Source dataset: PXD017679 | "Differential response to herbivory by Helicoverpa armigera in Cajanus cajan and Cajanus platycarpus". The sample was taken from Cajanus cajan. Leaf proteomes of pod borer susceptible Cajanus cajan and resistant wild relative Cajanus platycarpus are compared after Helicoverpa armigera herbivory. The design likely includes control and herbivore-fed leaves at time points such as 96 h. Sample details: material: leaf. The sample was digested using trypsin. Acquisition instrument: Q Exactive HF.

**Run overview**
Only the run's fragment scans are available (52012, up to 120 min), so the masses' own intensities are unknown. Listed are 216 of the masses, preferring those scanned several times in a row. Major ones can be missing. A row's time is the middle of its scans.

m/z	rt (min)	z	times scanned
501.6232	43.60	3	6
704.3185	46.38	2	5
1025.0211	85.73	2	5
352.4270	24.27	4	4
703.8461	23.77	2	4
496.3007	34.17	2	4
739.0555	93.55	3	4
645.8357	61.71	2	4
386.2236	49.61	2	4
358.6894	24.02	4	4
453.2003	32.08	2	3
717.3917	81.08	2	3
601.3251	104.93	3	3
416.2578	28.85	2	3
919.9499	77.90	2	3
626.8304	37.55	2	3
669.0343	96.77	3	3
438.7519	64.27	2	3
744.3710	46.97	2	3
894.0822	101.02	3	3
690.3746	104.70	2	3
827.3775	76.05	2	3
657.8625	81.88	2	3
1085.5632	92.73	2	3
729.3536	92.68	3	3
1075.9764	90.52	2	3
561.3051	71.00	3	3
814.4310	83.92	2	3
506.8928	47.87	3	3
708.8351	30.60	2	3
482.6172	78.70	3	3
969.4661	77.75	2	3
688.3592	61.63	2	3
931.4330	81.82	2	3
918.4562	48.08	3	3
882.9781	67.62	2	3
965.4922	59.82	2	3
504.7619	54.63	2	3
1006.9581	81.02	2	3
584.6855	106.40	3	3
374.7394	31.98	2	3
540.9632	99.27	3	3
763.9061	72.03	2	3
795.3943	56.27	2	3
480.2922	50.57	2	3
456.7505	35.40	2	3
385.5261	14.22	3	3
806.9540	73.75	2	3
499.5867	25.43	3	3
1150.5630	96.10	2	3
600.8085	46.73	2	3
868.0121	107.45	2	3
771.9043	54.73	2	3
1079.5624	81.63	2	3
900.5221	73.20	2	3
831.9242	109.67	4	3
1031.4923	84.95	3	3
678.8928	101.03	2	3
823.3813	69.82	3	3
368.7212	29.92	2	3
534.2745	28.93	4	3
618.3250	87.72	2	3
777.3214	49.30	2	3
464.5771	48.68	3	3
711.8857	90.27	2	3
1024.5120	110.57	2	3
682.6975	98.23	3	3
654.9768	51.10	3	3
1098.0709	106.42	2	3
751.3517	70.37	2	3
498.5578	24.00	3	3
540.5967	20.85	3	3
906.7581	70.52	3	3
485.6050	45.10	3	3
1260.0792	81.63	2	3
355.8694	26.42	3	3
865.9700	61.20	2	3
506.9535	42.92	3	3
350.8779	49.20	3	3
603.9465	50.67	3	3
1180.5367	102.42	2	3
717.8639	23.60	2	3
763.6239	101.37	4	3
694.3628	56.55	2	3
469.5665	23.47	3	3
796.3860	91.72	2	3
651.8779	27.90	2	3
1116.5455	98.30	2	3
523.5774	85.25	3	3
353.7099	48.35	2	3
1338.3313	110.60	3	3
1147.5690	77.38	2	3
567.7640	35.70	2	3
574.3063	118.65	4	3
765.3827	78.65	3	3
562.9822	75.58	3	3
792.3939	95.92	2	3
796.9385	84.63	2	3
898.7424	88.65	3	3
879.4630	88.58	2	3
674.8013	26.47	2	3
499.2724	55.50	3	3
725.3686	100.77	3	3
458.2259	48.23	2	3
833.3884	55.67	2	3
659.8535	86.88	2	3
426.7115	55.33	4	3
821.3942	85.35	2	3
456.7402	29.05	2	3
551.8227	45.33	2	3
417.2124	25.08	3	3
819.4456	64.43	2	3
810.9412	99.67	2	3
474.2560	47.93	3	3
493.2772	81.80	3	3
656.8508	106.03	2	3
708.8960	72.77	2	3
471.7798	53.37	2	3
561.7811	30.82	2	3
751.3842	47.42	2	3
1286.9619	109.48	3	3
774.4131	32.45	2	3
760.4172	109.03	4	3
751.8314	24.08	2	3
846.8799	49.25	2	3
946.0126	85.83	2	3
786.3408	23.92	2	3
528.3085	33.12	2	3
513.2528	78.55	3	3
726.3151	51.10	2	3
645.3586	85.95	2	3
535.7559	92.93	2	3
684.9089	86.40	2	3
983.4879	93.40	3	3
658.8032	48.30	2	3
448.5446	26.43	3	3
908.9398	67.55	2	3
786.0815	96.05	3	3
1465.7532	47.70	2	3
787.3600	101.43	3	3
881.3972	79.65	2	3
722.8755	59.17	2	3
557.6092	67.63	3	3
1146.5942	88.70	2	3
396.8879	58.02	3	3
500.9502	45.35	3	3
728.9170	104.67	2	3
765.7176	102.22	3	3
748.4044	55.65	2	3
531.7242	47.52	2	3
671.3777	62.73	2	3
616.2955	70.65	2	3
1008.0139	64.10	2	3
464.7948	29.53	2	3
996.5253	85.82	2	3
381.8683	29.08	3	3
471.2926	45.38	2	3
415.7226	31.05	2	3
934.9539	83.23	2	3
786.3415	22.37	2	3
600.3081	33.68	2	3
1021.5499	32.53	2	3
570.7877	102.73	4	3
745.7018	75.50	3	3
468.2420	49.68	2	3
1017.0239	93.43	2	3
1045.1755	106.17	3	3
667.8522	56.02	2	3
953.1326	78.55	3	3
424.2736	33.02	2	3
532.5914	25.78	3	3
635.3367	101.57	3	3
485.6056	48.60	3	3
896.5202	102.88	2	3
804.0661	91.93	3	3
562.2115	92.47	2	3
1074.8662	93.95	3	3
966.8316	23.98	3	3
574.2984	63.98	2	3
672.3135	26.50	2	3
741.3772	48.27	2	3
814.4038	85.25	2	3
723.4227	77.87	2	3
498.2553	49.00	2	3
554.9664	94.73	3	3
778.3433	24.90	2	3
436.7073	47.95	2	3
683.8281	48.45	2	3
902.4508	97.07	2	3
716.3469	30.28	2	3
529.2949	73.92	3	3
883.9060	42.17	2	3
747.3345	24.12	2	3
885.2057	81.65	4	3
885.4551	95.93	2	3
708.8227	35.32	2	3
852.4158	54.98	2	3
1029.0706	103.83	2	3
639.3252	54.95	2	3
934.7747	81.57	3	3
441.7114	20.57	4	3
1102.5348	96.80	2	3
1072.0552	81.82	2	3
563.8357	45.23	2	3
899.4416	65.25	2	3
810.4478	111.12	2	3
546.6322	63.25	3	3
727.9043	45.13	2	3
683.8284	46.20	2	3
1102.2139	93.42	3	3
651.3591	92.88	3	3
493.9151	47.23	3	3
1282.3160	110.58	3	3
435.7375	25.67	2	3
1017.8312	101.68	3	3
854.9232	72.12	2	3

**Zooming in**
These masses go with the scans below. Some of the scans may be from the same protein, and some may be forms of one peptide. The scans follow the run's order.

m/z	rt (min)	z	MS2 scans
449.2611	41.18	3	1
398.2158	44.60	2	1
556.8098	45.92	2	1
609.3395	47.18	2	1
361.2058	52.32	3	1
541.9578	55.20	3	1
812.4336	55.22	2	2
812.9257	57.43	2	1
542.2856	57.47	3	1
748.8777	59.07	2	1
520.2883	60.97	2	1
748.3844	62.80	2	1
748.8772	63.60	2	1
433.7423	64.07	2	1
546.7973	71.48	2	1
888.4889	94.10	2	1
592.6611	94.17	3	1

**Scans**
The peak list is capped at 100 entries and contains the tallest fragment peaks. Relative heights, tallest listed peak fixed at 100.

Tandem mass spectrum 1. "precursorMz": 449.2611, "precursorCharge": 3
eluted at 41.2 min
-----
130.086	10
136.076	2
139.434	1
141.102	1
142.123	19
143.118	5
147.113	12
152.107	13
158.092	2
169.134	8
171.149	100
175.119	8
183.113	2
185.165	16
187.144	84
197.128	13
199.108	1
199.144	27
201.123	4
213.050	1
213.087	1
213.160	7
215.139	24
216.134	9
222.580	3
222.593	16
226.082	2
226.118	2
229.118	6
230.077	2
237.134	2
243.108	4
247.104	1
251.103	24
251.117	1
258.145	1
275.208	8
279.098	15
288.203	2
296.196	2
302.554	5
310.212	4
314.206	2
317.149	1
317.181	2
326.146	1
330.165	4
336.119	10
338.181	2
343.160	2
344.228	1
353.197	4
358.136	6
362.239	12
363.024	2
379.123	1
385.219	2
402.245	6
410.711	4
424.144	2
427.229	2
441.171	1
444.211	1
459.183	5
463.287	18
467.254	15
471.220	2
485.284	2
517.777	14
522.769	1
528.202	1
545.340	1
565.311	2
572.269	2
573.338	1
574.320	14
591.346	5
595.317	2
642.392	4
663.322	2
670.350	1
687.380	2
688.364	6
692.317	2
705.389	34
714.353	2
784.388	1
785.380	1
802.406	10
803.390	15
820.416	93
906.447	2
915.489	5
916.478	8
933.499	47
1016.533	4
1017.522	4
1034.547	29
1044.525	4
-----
Best hit: VVLTIDNQTSKK
Estimated probability: 0.99
Runners-up: none
Labelled peaks: a2 = 171.149 | y7 = 820.416 | int(LT-CO) = 187.144 | y8 = 933.499 | y6 = 705.389 | y9 = 1034.547 | b2 = 199.144 | int(LT) = 215.139 | y4 = 463.287 | int(VL-CO) = 185.165 | y8^2 = 467.254 | y7-NH3 = 803.390 | y10^2 = 574.320 | y9^2 = 517.777 | int(LT-H2O) = 197.128 | y3 = 362.239 | y1 = 147.113 | y7-H2O = 802.406 | y1-NH3 = 130.086 | int(SK) = 216.134 | y2 = 275.208 | y8-NH3 = 916.478 | int(VL) = 213.160 | y6-NH3 = 688.364 | int(ID) = 229.118 | int(DNQ) = 358.136 | int(DNQT) = 459.183 | y5 = 591.346 | y8-H2O = 915.489 | int(NQ) = 243.108 | y7^2 = 410.711 | int(ID-CO) = 201.123 | int(TID) = 330.165 | y9-NH3 = 1017.522 | y6^2 = 353.197 | y9-H2O = 1016.533 | int(DN) = 230.077 | int(VLT-H2O) = 296.196 | y6-H2O = 687.380 | y10-H2O^2 = 565.311 | int(VLT) = 314.206 | int(IDNQ) = 471.220 | int(TSK) = 317.181 | int(IDN) = 343.160 | y3-H2O = 344.228 | int(TIDN) = 444.211 | y5-H2O = 573.338

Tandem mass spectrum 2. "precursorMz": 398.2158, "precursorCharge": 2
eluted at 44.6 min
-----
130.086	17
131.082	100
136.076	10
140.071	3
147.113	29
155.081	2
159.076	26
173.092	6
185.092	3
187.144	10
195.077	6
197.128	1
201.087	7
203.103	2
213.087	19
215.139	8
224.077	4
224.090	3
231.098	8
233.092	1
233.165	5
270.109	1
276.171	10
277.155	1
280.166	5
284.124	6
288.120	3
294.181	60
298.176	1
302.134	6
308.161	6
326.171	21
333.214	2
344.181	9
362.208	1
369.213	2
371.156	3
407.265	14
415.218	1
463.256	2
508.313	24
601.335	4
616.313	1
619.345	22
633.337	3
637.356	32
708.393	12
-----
Best hit: SAETLFK
Estimated probability: 0.99
Runners-up: none
Labelled peaks: a2 = 131.082 | y2 = 294.181 | y5 = 637.356 | y1 = 147.113 | b2 = 159.076 | y4 = 508.313 | y5-H2O = 619.345 | int(ETL-H2O) = 326.171 | int(ET-H2O) = 213.087 | y1-NH3 = 130.086 | y3 = 407.265 | y6 = 708.393 | int(TL-CO) = 187.144 | y2-H2O = 276.171 | int(ETL) = 344.181 | int(ET) = 231.098 | int(TL) = 215.139 | int(AE) = 201.087 | int(AET) = 302.134 | int(AET-H2O) = 284.124 | int(AE-CO) = 173.092 | b3 = 288.120 | b4-H2O = 371.156 | int(ET-CO) = 203.103 | b3-H2O = 270.109 | int(TL-H2O) = 197.128 | int(AETL) = 415.218 | y2-NH3 = 277.155 | int(TLF) = 362.208

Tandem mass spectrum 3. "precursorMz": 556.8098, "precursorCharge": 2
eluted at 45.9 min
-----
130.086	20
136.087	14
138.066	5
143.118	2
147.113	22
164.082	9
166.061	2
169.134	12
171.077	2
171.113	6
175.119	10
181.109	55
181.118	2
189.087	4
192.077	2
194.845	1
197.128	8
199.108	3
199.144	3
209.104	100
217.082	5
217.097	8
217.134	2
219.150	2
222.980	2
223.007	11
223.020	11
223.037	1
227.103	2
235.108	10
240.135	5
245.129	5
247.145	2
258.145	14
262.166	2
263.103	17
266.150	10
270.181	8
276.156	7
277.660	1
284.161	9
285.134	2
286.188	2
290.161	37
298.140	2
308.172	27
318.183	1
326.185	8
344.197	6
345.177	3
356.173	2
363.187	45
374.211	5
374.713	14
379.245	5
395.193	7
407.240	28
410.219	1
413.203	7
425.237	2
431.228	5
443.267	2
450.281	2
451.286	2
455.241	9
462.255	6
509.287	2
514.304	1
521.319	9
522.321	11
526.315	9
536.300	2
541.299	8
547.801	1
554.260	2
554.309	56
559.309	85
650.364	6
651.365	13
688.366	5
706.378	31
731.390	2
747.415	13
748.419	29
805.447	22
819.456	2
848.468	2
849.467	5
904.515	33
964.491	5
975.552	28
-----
Best hit: HAVVFPVSEK
Estimated probability: 0.99
Runners-up: none
Labelled peaks: b2 = 209.104 | y5 = 559.309 | b5 = 554.309 | a2 = 181.109 | y3 = 363.187 | b3-H2O = 290.161 | y8 = 904.515 | y6 = 706.378 | b4 = 407.240 | y9 = 975.552 | b3 = 308.172 | y7 = 805.447 | y1 = 147.113 | y1-NH3 = 130.086 | y2-H2O = 258.145 | b6 = 651.365 | int(PV-CO) = 169.134 | int(PVS-H2O) = 266.150 | int(PVS) = 284.161 | a5 = 526.315 | int(AVV) = 270.181 | y5-H2O = 541.299 | int(PV) = 197.128 | b6^2 = 326.185 | y2 = 276.156 | int(PVSE) = 413.203 | int(VFP) = 344.197 | int(AV) = 171.113 | y4 = 462.255 | y6-H2O = 688.366 | int(FP) = 245.129 | int(FPVS) = 431.228 | int(SE) = 217.082 | a4 = 379.245 | int(SE-CO) = 189.087 | int(VV) = 199.144 | y3-H2O = 345.177 | int(VVFP) = 443.267 | b8-H2O = 819.456 | int(AV-CO) = 143.118 | b5-H2O = 536.300 | int(FP-CO) = 217.134 | int(VF-CO) = 219.150 | int(VF) = 247.145 | parent-H2O^2 = 547.801 | b5^2 = 277.660
Apparently also in the isolation window: FDTPEAFKR/2 at m/z 555.78, with y1 = 175.119 | b2 = 263.103 | y3 = 450.281 | y4 = 521.319 | y5 = 650.364 | y6 = 747.415 | y7 = 848.468

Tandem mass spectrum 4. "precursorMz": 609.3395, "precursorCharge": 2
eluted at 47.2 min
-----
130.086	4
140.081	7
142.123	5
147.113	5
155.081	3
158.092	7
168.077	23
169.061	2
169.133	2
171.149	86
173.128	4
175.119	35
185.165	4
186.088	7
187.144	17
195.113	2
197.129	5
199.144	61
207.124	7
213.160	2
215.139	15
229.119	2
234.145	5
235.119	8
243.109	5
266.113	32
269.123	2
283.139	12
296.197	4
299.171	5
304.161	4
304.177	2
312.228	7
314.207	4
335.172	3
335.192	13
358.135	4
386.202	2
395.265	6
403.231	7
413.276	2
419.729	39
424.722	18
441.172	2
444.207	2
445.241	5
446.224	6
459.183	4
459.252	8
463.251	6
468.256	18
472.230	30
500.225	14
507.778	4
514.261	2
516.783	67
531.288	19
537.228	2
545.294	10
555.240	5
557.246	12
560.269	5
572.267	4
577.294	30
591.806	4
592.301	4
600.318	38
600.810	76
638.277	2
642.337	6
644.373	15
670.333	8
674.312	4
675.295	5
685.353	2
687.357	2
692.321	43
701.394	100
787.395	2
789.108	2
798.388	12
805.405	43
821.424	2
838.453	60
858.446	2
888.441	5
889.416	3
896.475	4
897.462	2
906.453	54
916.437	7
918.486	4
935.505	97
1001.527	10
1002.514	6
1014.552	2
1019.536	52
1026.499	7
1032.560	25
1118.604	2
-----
Against scan 1, this peptide measures about 128.10 Da lighter. Shared peaks include that scan's b2 and y1. Moved by the same mass: scan 1's y3 to 234.145 (y2 here), y4 to 335.192 (y3 here), y5 to 463.251 (y4 here), y6 to 577.294 (y5 here), y7 to 692.321 (y6 here).
Best hit: VVLTIDNQTSK
Estimated probability: 0.99
Runners-up: none
Labelled peaks: a2 = 171.149 | b2 = 199.144 | y8 = 906.453 | y9 = 1019.536 | y7 = 805.405 | y6 = 692.321 | y5 = 577.294 | y3 = 335.192 | y9-H2O = 1001.527 | b3 = 312.228 | y4-NH3 = 446.224 | y9-NH3 = 1002.514 | y4 = 463.251 | b4-H2O = 395.265 | y6-NH3 = 675.295 | y8-H2O = 888.441 | y2 = 234.145 | y5-NH3 = 560.269 | y1 = 147.113 | y4-H2O = 445.241 | int(VLT-H2O) = 296.197 | y6-H2O = 674.312 | int(VLT) = 314.207 | y1-NH3 = 130.086 | int(DNQ) = 358.135 | int(DNQT) = 459.183 | b4 = 413.276 | y10 = 1118.604 | y7-H2O = 787.395 | int(TIDN) = 444.207

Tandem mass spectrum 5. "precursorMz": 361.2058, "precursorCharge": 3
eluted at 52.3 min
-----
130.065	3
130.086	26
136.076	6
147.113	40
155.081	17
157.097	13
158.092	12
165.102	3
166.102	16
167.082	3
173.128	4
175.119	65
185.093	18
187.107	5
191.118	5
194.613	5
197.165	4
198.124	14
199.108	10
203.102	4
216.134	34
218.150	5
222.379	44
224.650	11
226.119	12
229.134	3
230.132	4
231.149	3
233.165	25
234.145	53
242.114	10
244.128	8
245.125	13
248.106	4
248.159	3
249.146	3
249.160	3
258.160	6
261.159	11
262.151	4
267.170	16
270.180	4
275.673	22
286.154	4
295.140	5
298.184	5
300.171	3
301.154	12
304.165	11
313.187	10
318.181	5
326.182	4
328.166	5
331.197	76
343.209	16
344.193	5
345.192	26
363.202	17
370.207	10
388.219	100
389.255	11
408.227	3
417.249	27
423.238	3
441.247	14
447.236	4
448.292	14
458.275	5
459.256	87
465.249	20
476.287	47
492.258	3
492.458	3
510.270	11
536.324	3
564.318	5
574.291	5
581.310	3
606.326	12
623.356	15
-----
Best hit: SKFLFAGPSK
Estimated probability: 0.99
Runners-up: none
Labelled peaks: y4 = 388.219 | y5 = 459.256 | y3 = 331.197 | y2 = 234.145 | b4 = 476.287 | y1 = 147.113 | b2 = 216.134 | b3-H2O = 345.192 | y1-NH3 = 130.086 | int(FL-CO) = 233.165 | int(PS) = 185.093 | b3 = 363.202 | int(GP) = 155.081 | y3^2 = 166.102 | b5 = 623.356 | y5-H2O = 441.247 | b2-H2O = 198.124 | a4 = 448.292 | y3-H2O^2 = 157.097 | y6 = 606.326 | int(AGP) = 226.119 | int(KFL) = 389.255 | int(FL) = 261.159 | b2-NH3 = 199.108 | y3-H2O = 313.187 | int(GPS) = 242.114 | y4-H2O = 370.207 | y4^2 = 194.613 | b4-H2O = 458.275 | y5^2 = 230.132 | int(FLF) = 408.227 | int(KFLF) = 536.324 | int(PS-H2O) = 167.082

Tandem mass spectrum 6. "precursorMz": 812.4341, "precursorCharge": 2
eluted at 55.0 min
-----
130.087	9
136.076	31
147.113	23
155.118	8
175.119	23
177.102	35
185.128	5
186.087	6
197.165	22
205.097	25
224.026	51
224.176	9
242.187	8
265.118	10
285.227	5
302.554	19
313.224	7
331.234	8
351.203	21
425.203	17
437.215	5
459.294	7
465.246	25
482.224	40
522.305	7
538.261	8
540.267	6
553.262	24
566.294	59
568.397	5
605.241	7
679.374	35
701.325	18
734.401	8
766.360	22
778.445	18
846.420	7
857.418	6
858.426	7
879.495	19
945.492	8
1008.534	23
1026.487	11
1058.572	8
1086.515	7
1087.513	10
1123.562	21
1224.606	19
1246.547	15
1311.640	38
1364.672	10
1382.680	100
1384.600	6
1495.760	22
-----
Best hit: KIASTDETVITNGFK
Estimated probability: 0.99
Runners-up: none
Labelled peaks: y13 = 1382.680 | y5 = 566.294 | y12 = 1311.640 | y6 = 679.374 | int(GF-CO) = 177.102 | y4 = 465.246 | int(GF) = 205.097 | y1 = 147.113 | y9 = 1008.534 | y14 = 1495.760 | y3 = 351.203 | y10 = 1123.562 | y8 = 879.495 | y11 = 1224.606 | y7 = 778.445 | y13-H2O = 1364.672 | b2-H2O = 224.176 | y1-NH3 = 130.087 | b2 = 242.187 | b9 = 945.492 | b10 = 1058.572 | b3 = 313.224 | b8 = 846.420 | int(IA) = 185.128 | a3 = 285.227

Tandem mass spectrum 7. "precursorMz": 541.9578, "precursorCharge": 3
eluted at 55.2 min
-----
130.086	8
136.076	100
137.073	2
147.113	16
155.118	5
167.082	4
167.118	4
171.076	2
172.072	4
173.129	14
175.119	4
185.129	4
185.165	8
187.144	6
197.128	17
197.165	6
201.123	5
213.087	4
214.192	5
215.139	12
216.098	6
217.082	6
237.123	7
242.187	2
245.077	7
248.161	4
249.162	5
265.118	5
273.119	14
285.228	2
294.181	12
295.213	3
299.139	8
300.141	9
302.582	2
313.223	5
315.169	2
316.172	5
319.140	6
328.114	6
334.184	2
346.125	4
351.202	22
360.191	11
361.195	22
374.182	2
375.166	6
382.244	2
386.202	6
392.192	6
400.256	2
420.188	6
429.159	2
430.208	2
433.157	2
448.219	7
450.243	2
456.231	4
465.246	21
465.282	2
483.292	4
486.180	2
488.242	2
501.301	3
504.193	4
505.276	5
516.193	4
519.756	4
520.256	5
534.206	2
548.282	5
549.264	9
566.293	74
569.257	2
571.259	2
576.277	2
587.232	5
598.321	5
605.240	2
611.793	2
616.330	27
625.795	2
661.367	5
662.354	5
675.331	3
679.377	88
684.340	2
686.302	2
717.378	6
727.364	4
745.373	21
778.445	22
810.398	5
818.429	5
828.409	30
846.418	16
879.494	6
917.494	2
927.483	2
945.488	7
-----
Same neutral mass as scan 6, in a different charge state and at about the same time. Recurring here: that scan's b9, y1, y3, y4, y5, y6, y7 and y8.
Best hit: KIASTDETVITNGFK
Estimated probability: 0.99
Runners-up: none
Labelled peaks: y6 = 679.377 | y5 = 566.293 | b8-H2O = 828.409 | b6 = 616.330 | y7 = 778.445 | y3 = 351.202 | y4 = 465.246 | b7 = 745.373 | int(IT-H2O) = 197.128 | y1 = 147.113 | b8 = 846.418 | int(TNG) = 273.119 | int(TV-CO) = 173.129 | int(IT) = 215.139 | y2 = 294.181 | y5-NH3 = 549.264 | y1-NH3 = 130.086 | b9 = 945.488 | int(DE) = 245.077 | y4-NH3 = 448.219 | y8 = 879.494 | int(IT-CO) = 187.144 | int(TNGF) = 420.188 | int(NGF) = 319.140 | a7 = 717.378 | int(ITNG) = 386.202 | int(TD) = 217.082 | int(TDE-H2O) = 328.114 | int(TN) = 216.098 | a8 = 818.429 | b6-H2O = 598.321 | y6-H2O = 661.367 | y5-H2O = 548.282 | y6-NH3 = 662.354 | b3 = 313.223 | int(TV) = 201.123 | a2 = 214.192 | int(TDE) = 346.125 | int(NG) = 172.072 | int(IA) = 185.129 | b5-H2O = 483.292 | b7-H2O = 727.364 | b3-H2O = 295.213 | b5 = 501.301 | b9-H2O = 927.483 | a9 = 917.494 | b4 = 400.256 | b2 = 242.187 | a3 = 285.228 | b4-H2O = 382.244 | int(STDE) = 433.157

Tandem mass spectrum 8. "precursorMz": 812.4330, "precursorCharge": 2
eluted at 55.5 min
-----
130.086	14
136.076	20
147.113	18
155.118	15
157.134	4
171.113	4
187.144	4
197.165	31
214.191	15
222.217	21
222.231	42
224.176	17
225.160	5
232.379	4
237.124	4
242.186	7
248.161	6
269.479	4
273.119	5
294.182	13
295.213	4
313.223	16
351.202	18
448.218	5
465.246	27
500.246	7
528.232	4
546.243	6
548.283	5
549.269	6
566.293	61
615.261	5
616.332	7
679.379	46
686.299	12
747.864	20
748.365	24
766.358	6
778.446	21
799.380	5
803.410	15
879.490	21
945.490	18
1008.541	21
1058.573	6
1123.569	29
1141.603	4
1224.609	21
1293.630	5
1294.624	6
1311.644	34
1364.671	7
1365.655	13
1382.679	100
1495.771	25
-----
Same neutral mass as scan 7, in a different charge state and at about the same time. The peaks in common include scan 7's y1, y2, y3, y4, y5, y6, y7 and y8.
Best hit: KIASTDETVITNGFK
Estimated probability: 0.99
Runners-up: none
Labelled peaks: y13 = 1382.679 | y5 = 566.293 | y6 = 679.379 | y12 = 1311.644 | y10 = 1123.569 | y4 = 465.246 | y14 = 1495.771 | y8 = 879.490 | y9 = 1008.541 | y7 = 778.446 | y11 = 1224.609 | b9 = 945.490 | y1 = 147.113 | y3 = 351.202 | b2-H2O = 224.176 | b3 = 313.223 | a2 = 214.191 | y1-NH3 = 130.086 | y2 = 294.182 | y13-NH3 = 1365.655 | b2 = 242.186 | y13-H2O = 1364.671 | b6 = 616.332 | b10 = 1058.573 | y5-NH3 = 549.269 | y12-NH3 = 1294.624 | b2-NH3 = 225.160 | y5-H2O = 548.283 | y12-H2O = 1293.630 | y4-NH3 = 448.218 | int(TNG) = 273.119 | b3-H2O = 295.213 | b11-H2O = 1141.603

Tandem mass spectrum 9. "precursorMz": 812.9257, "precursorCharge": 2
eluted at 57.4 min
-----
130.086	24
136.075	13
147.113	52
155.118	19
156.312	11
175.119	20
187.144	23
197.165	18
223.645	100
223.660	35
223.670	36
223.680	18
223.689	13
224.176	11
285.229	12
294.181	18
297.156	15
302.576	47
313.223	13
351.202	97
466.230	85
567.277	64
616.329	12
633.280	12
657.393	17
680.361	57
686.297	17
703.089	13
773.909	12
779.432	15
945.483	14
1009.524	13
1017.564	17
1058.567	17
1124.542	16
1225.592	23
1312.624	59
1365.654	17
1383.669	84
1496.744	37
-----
Against scan 6, this peptide measures about 0.98 Da heavier. The peaks in common include scan 6's b3, b9, b10, y1 and y3. Shifted by that mass: scan 6's y4 to 466.230, y5 to 567.277, y6 to 680.361, y7 to 779.432, y9 to 1009.524.
Best hit: KIASTDETVITN(deam)GFK
Estimated probability: 0.99
Runners-up: none
Labelled peaks: y3 = 351.202 | y4 = 466.230 | y13 = 1383.669 | y5 = 567.277 | y12 = 1312.624 | y6 = 680.361 | y1 = 147.113 | y14 = 1496.744 | y1-NH3 = 130.086 | y11 = 1225.592 | y2 = 294.181 | y13-H2O = 1365.654 | b10 = 1058.567 | y10 = 1124.542 | y7 = 779.432 | b9 = 945.483 | y9 = 1009.524 | b3 = 313.223 | b6 = 616.329 | a3 = 285.229 | b2-H2O = 224.176

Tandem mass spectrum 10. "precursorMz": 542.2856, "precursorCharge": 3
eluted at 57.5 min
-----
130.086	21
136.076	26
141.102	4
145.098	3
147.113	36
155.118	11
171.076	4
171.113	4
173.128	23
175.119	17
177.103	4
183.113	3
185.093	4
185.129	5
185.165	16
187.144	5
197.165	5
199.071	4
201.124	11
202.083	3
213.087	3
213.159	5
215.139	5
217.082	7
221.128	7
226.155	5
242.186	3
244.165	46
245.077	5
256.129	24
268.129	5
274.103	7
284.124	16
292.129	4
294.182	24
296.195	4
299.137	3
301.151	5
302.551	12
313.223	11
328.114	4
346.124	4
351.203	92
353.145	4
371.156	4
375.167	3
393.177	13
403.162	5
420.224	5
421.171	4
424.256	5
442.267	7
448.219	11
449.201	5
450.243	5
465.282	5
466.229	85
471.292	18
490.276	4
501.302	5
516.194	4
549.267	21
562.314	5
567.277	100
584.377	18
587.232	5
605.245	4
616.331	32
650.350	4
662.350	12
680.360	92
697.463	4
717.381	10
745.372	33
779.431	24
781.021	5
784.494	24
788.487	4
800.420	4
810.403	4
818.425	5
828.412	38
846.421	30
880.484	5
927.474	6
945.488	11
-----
The same neutral mass as scan 9, at another charge and at about the same time. Shared peaks include that scan's b9, y1, y2, y3, y4, y5, y6 and y7.
Best hit: KIASTDETVITN(deam)GFK
Estimated probability: 0.99
Runners-up: none
Labelled peaks: y5 = 567.277 | y6 = 680.360 | y3 = 351.203 | y4 = 466.229 | b8-H2O = 828.412 | y1 = 147.113 | b7 = 745.372 | b6 = 616.331 | b8 = 846.421 | y2 = 294.182 | y7 = 779.431 | int(TV-CO) = 173.128 | y5-H2O = 549.267 | y1-NH3 = 130.086 | int(VI-CO) = 185.165 | y6-H2O = 662.350 | b3 = 313.223 | y4-H2O = 448.219 | b9 = 945.488 | int(TV) = 201.124 | a7 = 717.381 | int(TN(deam)G) = 274.103 | int(TD) = 217.082 | b9-H2O = 927.474 | int(IT) = 215.139 | a8 = 818.425 | y8 = 880.484 | y4-NH3 = 449.201 | b5 = 501.302 | int(IA) = 185.129 | int(VI) = 213.159 | int(DE) = 245.077 | int(IT-CO) = 187.144 | int(TDE) = 346.124 | b3-NH3 = 296.195 | int(TDE-H2O) = 328.114 | int(TD-H2O) = 199.071 | int(TN(deam)GF) = 421.171 | int(TV-H2O) = 183.113 | b2 = 242.186

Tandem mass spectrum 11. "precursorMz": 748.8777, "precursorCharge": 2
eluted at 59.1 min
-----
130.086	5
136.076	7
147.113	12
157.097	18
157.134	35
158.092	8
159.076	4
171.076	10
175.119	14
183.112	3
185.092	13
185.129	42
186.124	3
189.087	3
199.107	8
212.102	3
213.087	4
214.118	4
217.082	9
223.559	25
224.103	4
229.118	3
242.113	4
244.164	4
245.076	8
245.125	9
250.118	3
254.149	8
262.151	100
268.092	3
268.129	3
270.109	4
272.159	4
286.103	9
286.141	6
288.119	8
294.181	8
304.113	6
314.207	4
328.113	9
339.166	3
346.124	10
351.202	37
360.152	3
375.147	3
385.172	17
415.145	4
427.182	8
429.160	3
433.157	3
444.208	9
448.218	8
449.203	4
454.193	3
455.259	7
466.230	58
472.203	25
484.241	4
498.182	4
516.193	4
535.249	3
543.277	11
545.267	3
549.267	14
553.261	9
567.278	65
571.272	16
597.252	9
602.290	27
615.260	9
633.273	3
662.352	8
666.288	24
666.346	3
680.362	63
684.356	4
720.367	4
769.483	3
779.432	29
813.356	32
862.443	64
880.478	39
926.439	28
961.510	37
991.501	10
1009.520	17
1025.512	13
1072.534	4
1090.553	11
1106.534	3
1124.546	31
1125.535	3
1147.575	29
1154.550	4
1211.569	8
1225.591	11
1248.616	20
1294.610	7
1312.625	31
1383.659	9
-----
Compared with scan 10, this peptide measures about 128.09 Da lighter. Recurring here: that scan's y1, y2, y3, y4, y5, y6, y7 and y8. Shifted by that mass: that scan's b3 to 185.129 (b2 here).
Best hit: IASTDETVITN(deam)GFK
Estimated probability: 0.99
Runners-up: none
Labelled peaks: y5 = 567.278 | y6 = 680.362 | y4 = 466.230 | b2 = 185.129 | y8 = 880.478 | y3 = 351.202 | a2 = 157.134 | y12 = 1312.625 | y10 = 1124.546 | y7 = 779.432 | y9 = 1009.520 | y5-H2O = 549.267 | y1 = 147.113 | y11 = 1225.591 | int(ST-H2O) = 171.076 | y9-H2O = 991.501 | int(TDE) = 346.124 | int(TD) = 217.082 | int(TDE-H2O) = 328.113 | int(STD-H2O) = 286.103 | y13 = 1383.659 | b3-H2O = 254.149 | int(DE) = 245.076 | y2 = 294.181 | y6-H2O = 662.352 | y4-H2O = 448.218 | y12-H2O = 1294.610 | int(STD) = 304.113 | y1-NH3 = 130.086 | int(AS) = 159.076 | a3 = 244.164 | int(TVI) = 314.207 | b3 = 272.159 | y4-NH3 = 449.203 | y10-H2O = 1106.534 | int(ST) = 189.087 | int(STDE) = 433.157

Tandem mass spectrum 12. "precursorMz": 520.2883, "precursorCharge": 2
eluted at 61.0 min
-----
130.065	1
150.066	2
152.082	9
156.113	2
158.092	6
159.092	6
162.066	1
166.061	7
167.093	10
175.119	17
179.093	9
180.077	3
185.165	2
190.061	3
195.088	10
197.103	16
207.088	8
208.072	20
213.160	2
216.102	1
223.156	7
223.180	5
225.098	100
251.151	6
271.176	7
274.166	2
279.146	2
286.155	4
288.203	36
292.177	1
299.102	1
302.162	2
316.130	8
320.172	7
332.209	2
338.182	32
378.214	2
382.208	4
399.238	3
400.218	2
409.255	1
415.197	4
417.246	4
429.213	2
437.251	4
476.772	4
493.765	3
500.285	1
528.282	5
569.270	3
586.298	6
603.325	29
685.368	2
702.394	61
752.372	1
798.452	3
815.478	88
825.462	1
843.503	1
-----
Best hit: SHLVWEIR
Estimated probability: 0.99
Runners-up: none
Labelled peaks: b2 = 225.098 | y6 = 815.478 | y5 = 702.394 | y2 = 288.203 | b3 = 338.182 | y4 = 603.325 | y1 = 175.119 | a2 = 197.103 | b2-H2O = 207.088 | int(WE) = 316.130 | int(HL-CO) = 223.156 | y2-NH3 = 271.176 | b3-H2O = 320.172 | int(HL) = 251.151 | y4-NH3 = 586.298 | y1-NH3 = 158.092 | immonium W = 159.092 | int(LVWE) = 528.282 | y3 = 417.246 | y7^2 = 476.772 | int(VW) = 286.155 | int(VWE) = 415.197 | b4 = 437.251 | y3-H2O = 399.238 | y6-NH3 = 798.452 | int(LV-CO) = 185.165 | y5-NH3 = 685.368 | y3-NH3 = 400.218 | int(LV) = 213.160 | int(WEI) = 429.213 | b6 = 752.372 | a4 = 409.255

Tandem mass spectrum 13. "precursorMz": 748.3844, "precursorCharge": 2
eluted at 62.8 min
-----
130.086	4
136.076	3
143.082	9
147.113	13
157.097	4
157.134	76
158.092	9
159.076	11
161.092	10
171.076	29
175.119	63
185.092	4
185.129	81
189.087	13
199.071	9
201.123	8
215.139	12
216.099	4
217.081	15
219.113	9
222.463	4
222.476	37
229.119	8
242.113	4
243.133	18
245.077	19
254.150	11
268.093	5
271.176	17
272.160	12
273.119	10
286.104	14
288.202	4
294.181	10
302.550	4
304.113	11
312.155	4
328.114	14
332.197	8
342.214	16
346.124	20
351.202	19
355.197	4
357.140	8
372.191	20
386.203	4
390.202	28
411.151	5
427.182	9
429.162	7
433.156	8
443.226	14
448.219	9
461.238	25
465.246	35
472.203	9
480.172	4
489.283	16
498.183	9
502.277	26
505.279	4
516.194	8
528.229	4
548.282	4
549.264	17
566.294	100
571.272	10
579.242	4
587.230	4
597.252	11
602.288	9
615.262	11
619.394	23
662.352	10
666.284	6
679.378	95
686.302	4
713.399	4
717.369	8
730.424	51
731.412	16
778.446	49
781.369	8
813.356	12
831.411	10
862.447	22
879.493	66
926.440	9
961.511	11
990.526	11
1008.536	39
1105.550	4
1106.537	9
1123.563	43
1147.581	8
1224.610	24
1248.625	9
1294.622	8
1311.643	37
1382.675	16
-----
Against scan 11, this peptide measures about 0.99 Da lighter. Recurring here: scan 11's b2, b3, y1, y2 and y3. Moved by the same mass: that scan's y4 to 465.246, y5 to 566.294, y6 to 679.378, y7 to 778.446, y8 to 879.493.
Best hit: IASTDETVITNGFK
Estimated probability: 0.99
Runners-up: none
Labelled peaks: y5 = 566.294 | y6 = 679.378 | b2 = 185.129 | a2 = 157.134 | y8 = 879.493 | y7 = 778.446 | y10 = 1123.563 | y9 = 1008.536 | y12 = 1311.643 | y4 = 465.246 | int(ST-H2O) = 171.076 | y11 = 1224.610 | int(TDE) = 346.124 | int(DE) = 245.077 | y3 = 351.202 | y5-NH3 = 549.264 | y13 = 1382.675 | int(TD) = 217.081 | int(TDE-H2O) = 328.114 | int(STD-H2O) = 286.104 | y1 = 147.113 | int(ST) = 189.087 | int(IT) = 215.139 | b3 = 272.160 | b3-H2O = 254.150 | int(AS) = 159.076 | int(STD) = 304.113 | y9-H2O = 990.526 | y2 = 294.181 | y6-NH3 = 662.352 | int(ST-CO) = 161.092 | int(TNG) = 273.119 | y4-NH3 = 448.219 | y10-NH3 = 1106.537 | int(TD-H2O) = 199.071 | int(STDE) = 433.156 | y12-NH3 = 1294.622 | int(TV) = 201.123 | b4-H2O = 355.197 | y10-H2O = 1105.550 | y5-H2O = 548.282 | int(TN) = 216.099 | y1-NH3 = 130.086 | int(ITNG) = 386.203

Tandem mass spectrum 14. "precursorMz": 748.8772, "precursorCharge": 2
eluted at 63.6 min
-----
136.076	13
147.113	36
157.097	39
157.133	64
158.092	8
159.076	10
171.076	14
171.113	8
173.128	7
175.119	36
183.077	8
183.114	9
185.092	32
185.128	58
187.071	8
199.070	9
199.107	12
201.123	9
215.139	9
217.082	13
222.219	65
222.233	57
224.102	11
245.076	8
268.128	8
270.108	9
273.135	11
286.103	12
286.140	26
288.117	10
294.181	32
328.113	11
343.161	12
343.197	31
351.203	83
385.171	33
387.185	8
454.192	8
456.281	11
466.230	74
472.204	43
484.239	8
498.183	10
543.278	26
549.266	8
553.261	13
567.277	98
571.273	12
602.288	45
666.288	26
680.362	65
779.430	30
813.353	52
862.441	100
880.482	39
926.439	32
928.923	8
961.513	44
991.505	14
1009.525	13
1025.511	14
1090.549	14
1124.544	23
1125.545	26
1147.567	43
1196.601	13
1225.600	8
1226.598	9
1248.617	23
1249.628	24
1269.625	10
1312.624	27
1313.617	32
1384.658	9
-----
The same precursor as scan 11, but 5 min later. The peaks in common include scan 11's y5, y6, y7, y8, y9, y10, y11 and y12.
Best hit: IASTDETVITN(deam)GFK
Estimated probability: 0.99
Runners-up: none
Labelled peaks: y5 = 567.277 | y3 = 351.203 | y4 = 466.230 | y6 = 680.362 | a2 = 157.133 | b2 = 185.128 | y8 = 880.482 | y1 = 147.113 | y12 isotope = 1313.617 | y2 = 294.181 | y7 = 779.430 | y12 = 1312.624 | y10 isotope = 1125.545 | y10 = 1124.544 | y9-H2O = 991.505 | y9 = 1009.525 | y11 isotope = 1226.598 | y11 = 1225.600 | y5-H2O = 549.266 | int(ITN(deam)G) = 387.185

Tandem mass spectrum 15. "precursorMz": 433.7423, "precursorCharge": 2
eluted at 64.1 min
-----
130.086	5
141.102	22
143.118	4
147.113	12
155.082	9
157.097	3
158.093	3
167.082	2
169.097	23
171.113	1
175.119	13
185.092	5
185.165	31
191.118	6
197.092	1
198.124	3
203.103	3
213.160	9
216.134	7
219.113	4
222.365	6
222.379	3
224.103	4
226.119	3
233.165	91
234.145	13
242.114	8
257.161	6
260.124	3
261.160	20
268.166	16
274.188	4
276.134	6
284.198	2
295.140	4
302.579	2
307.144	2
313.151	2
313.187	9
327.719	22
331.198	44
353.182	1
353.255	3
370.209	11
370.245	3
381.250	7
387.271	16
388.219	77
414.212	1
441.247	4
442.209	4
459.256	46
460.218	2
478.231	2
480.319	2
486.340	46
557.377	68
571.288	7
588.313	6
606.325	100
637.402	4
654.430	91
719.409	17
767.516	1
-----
Compared with scan 5, this peptide measures about 215.13 Da lighter. Recurring here: scan 5's y1, y2, y3, y4, y5 and y6. Shifted by that mass: that scan's b4 to 261.160 (b2 here).
Best hit: FLFAGPSK
Estimated probability: 0.99
Runners-up: none
Labelled peaks: y6 = 606.325 | a2 = 233.165 | y4 = 388.219 | y5 = 459.256 | y3 = 331.198 | b2 = 261.160 | y7 = 719.409 | y2 = 234.145 | y1 = 147.113 | y4-H2O = 370.209 | int(GP) = 155.082 | y3-H2O = 313.187 | int(GPS) = 242.114 | y2-H2O = 216.134 | y6-H2O = 588.313 | int(FAG) = 276.134 | int(FA-CO) = 191.118 | y1-NH3 = 130.086 | int(PS) = 185.092 | y5-H2O = 441.247 | int(GPS-H2O) = 224.103 | int(FA) = 219.113 | int(AGP) = 226.119 | int(PS-CO) = 157.097 | int(AGPS) = 313.151 | int(PS-H2O) = 167.082
Apparently also in the isolation window: VLPAVIVR/2 at m/z 433.79, with y1 = 175.119 | b2 = 213.160 | y2 = 274.188 | b4 = 381.250 | y3 = 387.271 | b5 = 480.319 | y4 = 486.340 | y5 = 557.377 | y6 = 654.430 | y7 = 767.516

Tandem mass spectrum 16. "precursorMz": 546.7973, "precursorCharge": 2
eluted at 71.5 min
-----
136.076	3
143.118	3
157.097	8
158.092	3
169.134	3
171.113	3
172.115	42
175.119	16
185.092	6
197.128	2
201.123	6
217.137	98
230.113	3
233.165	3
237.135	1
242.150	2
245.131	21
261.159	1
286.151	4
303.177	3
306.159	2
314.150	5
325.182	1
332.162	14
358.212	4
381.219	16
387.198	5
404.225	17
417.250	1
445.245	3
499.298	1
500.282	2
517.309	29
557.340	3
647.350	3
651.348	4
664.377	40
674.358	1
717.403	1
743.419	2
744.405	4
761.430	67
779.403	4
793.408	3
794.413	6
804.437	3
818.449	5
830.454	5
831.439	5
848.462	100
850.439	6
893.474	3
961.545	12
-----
Best hit: MISPFLTQR
Estimated probability: 0.99
Runners-up: none
Labelled peaks: y7 = 848.462 | a2 = 217.137 | y6 = 761.430 | y5 = 664.377 | y4 = 517.309 | b2 = 245.131 | y3 = 404.225 | y6^2 = 381.219 | y1 = 175.119 | b3 = 332.162 | y8 = 961.545 | int(SP-CO) = 157.097 | int(SP) = 185.092 | int(IS) = 201.123 | y7-H2O = 830.454 | y7-NH3 = 831.439 | b3-H2O = 314.150 | y3-NH3 = 387.198 | int(PFL) = 358.212 | y2-NH3 = 286.151 | y6-NH3 = 744.405 | y2 = 303.177 | int(ISPF) = 445.245 | y1-NH3 = 158.092 | int(TQ) = 230.113 | y5-NH3 = 647.350 | int(FL-CO) = 233.165 | y6-H2O = 743.419 | y4-NH3 = 500.282 | y4-H2O = 499.298 | int(FL) = 261.159

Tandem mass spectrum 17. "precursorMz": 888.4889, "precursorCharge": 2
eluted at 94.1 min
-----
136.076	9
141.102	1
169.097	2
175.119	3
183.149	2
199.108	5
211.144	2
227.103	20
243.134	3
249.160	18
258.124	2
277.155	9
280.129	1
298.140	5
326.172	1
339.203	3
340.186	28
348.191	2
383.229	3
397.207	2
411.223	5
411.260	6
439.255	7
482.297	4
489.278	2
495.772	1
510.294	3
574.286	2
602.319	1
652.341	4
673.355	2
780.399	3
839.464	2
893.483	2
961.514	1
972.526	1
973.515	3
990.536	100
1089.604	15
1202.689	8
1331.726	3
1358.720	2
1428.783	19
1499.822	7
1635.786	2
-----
Best hit: YIAPELVPLQYGGLSR
Estimated probability: 0.99
Runners-up: none
Labelled peaks: y9 = 990.536 | int(PEL) = 340.186 | int(PE) = 227.103 | y13 = 1428.783 | a2 = 249.160 | y10 = 1089.604 | b2 = 277.155 | immonium Y = 136.076 | y11 = 1202.689 | int(PELV) = 439.255 | y14 = 1499.822 | int(APE) = 298.140 | int(IAPE) = 411.223 | int(PE-CO) = 199.108 | y6 = 652.341 | int(PLQ) = 339.203 | y1 = 175.119 | y9-NH3 = 973.515 | y7 = 780.399 | y12 = 1331.726 | int(EL) = 243.134 | y5 = 489.278 | b3 = 348.191 | y8 = 893.483 | int(AP) = 169.097 | int(PL-CO) = 183.149 | int(PL) = 211.144 | b5 = 574.286 | int(AP-CO) = 141.102 | y9-H2O = 972.526 | int(APE-H2O) = 280.129 | y9^2 = 495.772

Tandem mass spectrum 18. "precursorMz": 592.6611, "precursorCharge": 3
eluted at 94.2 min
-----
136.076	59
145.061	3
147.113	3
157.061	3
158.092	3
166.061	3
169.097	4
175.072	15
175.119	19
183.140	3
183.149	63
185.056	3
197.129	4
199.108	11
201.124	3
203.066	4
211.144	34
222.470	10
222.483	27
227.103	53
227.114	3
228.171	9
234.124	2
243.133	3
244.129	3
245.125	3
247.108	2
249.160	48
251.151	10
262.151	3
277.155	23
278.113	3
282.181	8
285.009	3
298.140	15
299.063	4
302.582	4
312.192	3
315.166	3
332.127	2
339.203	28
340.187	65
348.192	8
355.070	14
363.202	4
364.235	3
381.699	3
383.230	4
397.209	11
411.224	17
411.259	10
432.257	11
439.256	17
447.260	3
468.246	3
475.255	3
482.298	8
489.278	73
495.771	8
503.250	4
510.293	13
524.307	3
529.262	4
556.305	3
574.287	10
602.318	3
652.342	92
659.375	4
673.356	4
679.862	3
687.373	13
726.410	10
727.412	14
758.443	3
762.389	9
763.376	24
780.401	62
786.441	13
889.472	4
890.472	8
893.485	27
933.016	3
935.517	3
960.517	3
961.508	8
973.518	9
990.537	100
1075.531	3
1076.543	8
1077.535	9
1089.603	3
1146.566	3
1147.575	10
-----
Same neutral mass as scan 17, in a different charge state and at about the same time. The peaks in common include that scan's y1, y5, y6, y7, y8, y9, y9^2 and y10.
Best hit: YIAPELVPLQYGGLSR
Estimated probability: 0.99
Runners-up: none
Labelled peaks: y9 = 990.537 | y6 = 652.342 | y5 = 489.278 | int(PEL) = 340.187 | int(PL-CO) = 183.149 | y7 = 780.401 | immonium Y = 136.076 | int(PE) = 227.103 | a2 = 249.160 | int(PL) = 211.144 | int(PLQ) = 339.203 | y8 = 893.485 | y7-NH3 = 763.376 | b2 = 277.155 | y1 = 175.119 | int(PELV) = 439.256 | int(IAPE) = 411.224 | int(APE) = 298.140 | b6 = 687.373 | b7 = 786.441 | int(PE-CO) = 199.108 | y4 = 432.257 | b5 = 574.287 | y7-H2O = 762.389 | y9-NH3 = 973.518 | y9^2 = 495.771 | int(IAP) = 282.181 | b3 = 348.192 | int(VP) = 197.129 | int(AP) = 169.097 | a6 = 659.375 | y7-H2O^2 = 381.699 | int(EL) = 243.133 | y1-NH3 = 158.092 | int(YGG) = 278.113 | int(GGLS) = 315.166 | y2 = 262.151 | y2-NH3 = 245.125 | int(LS) = 201.124 | a7 = 758.443 | y10 = 1089.603

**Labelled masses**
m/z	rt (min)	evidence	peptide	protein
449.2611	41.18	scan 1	VVLTIDNQTSKK	Patellin-3 (A0A151TP77)
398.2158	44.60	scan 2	SAETLFK	Patellin-3 (A0A151TP77)
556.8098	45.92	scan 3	HAVVFPVSEK	Patellin-3 (A0A151TP77)
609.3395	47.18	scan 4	VVLTIDNQTSK	Patellin-3 (A0A151TP77)
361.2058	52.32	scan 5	SKFLFAGPSK	Patellin-3 (A0A151TP77)
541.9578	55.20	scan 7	KIASTDETVITNGFK	Patellin-3 (A0A151TP77)
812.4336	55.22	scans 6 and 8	KIASTDETVITNGFK	Patellin-3 (A0A151TP77)
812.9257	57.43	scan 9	KIASTDETVITN(deam)GFK	Patellin-3 (A0A151TP77)
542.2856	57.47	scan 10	KIASTDETVITN(deam)GFK	Patellin-3 (A0A151TP77)
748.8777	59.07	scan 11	IASTDETVITN(deam)GFK	Patellin-3 (A0A151TP77)
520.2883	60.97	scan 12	SHLVWEIR	Patellin-3 (A0A151TP77)
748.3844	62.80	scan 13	IASTDETVITNGFK	Patellin-3 (A0A151TP77)
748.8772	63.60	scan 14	IASTDETVITN(deam)GFK	Patellin-3 (A0A151TP77)
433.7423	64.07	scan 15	FLFAGPSK	Patellin-3 (A0A151TP77)
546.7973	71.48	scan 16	MISPFLTQR	Patellin-3 (A0A151TP77)
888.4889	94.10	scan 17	YIAPELVPLQYGGLSR	Patellin-3 (A0A151TP77)
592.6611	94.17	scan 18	YIAPELVPLQYGGLSR	Patellin-3 (A0A151TP77)

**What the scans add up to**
- Scans 1, 2, 3, 4, 5, 6, 7, 8, 9, 10, 11, 12, 13, 14, 15, 16, 17 and 18: 11 peptides of Patellin-3 (KK1_022437, A0A151TP77). These scans cover residues 297-305, 308-340, 363-380, 409-423 and 430-441 of its 455 residues.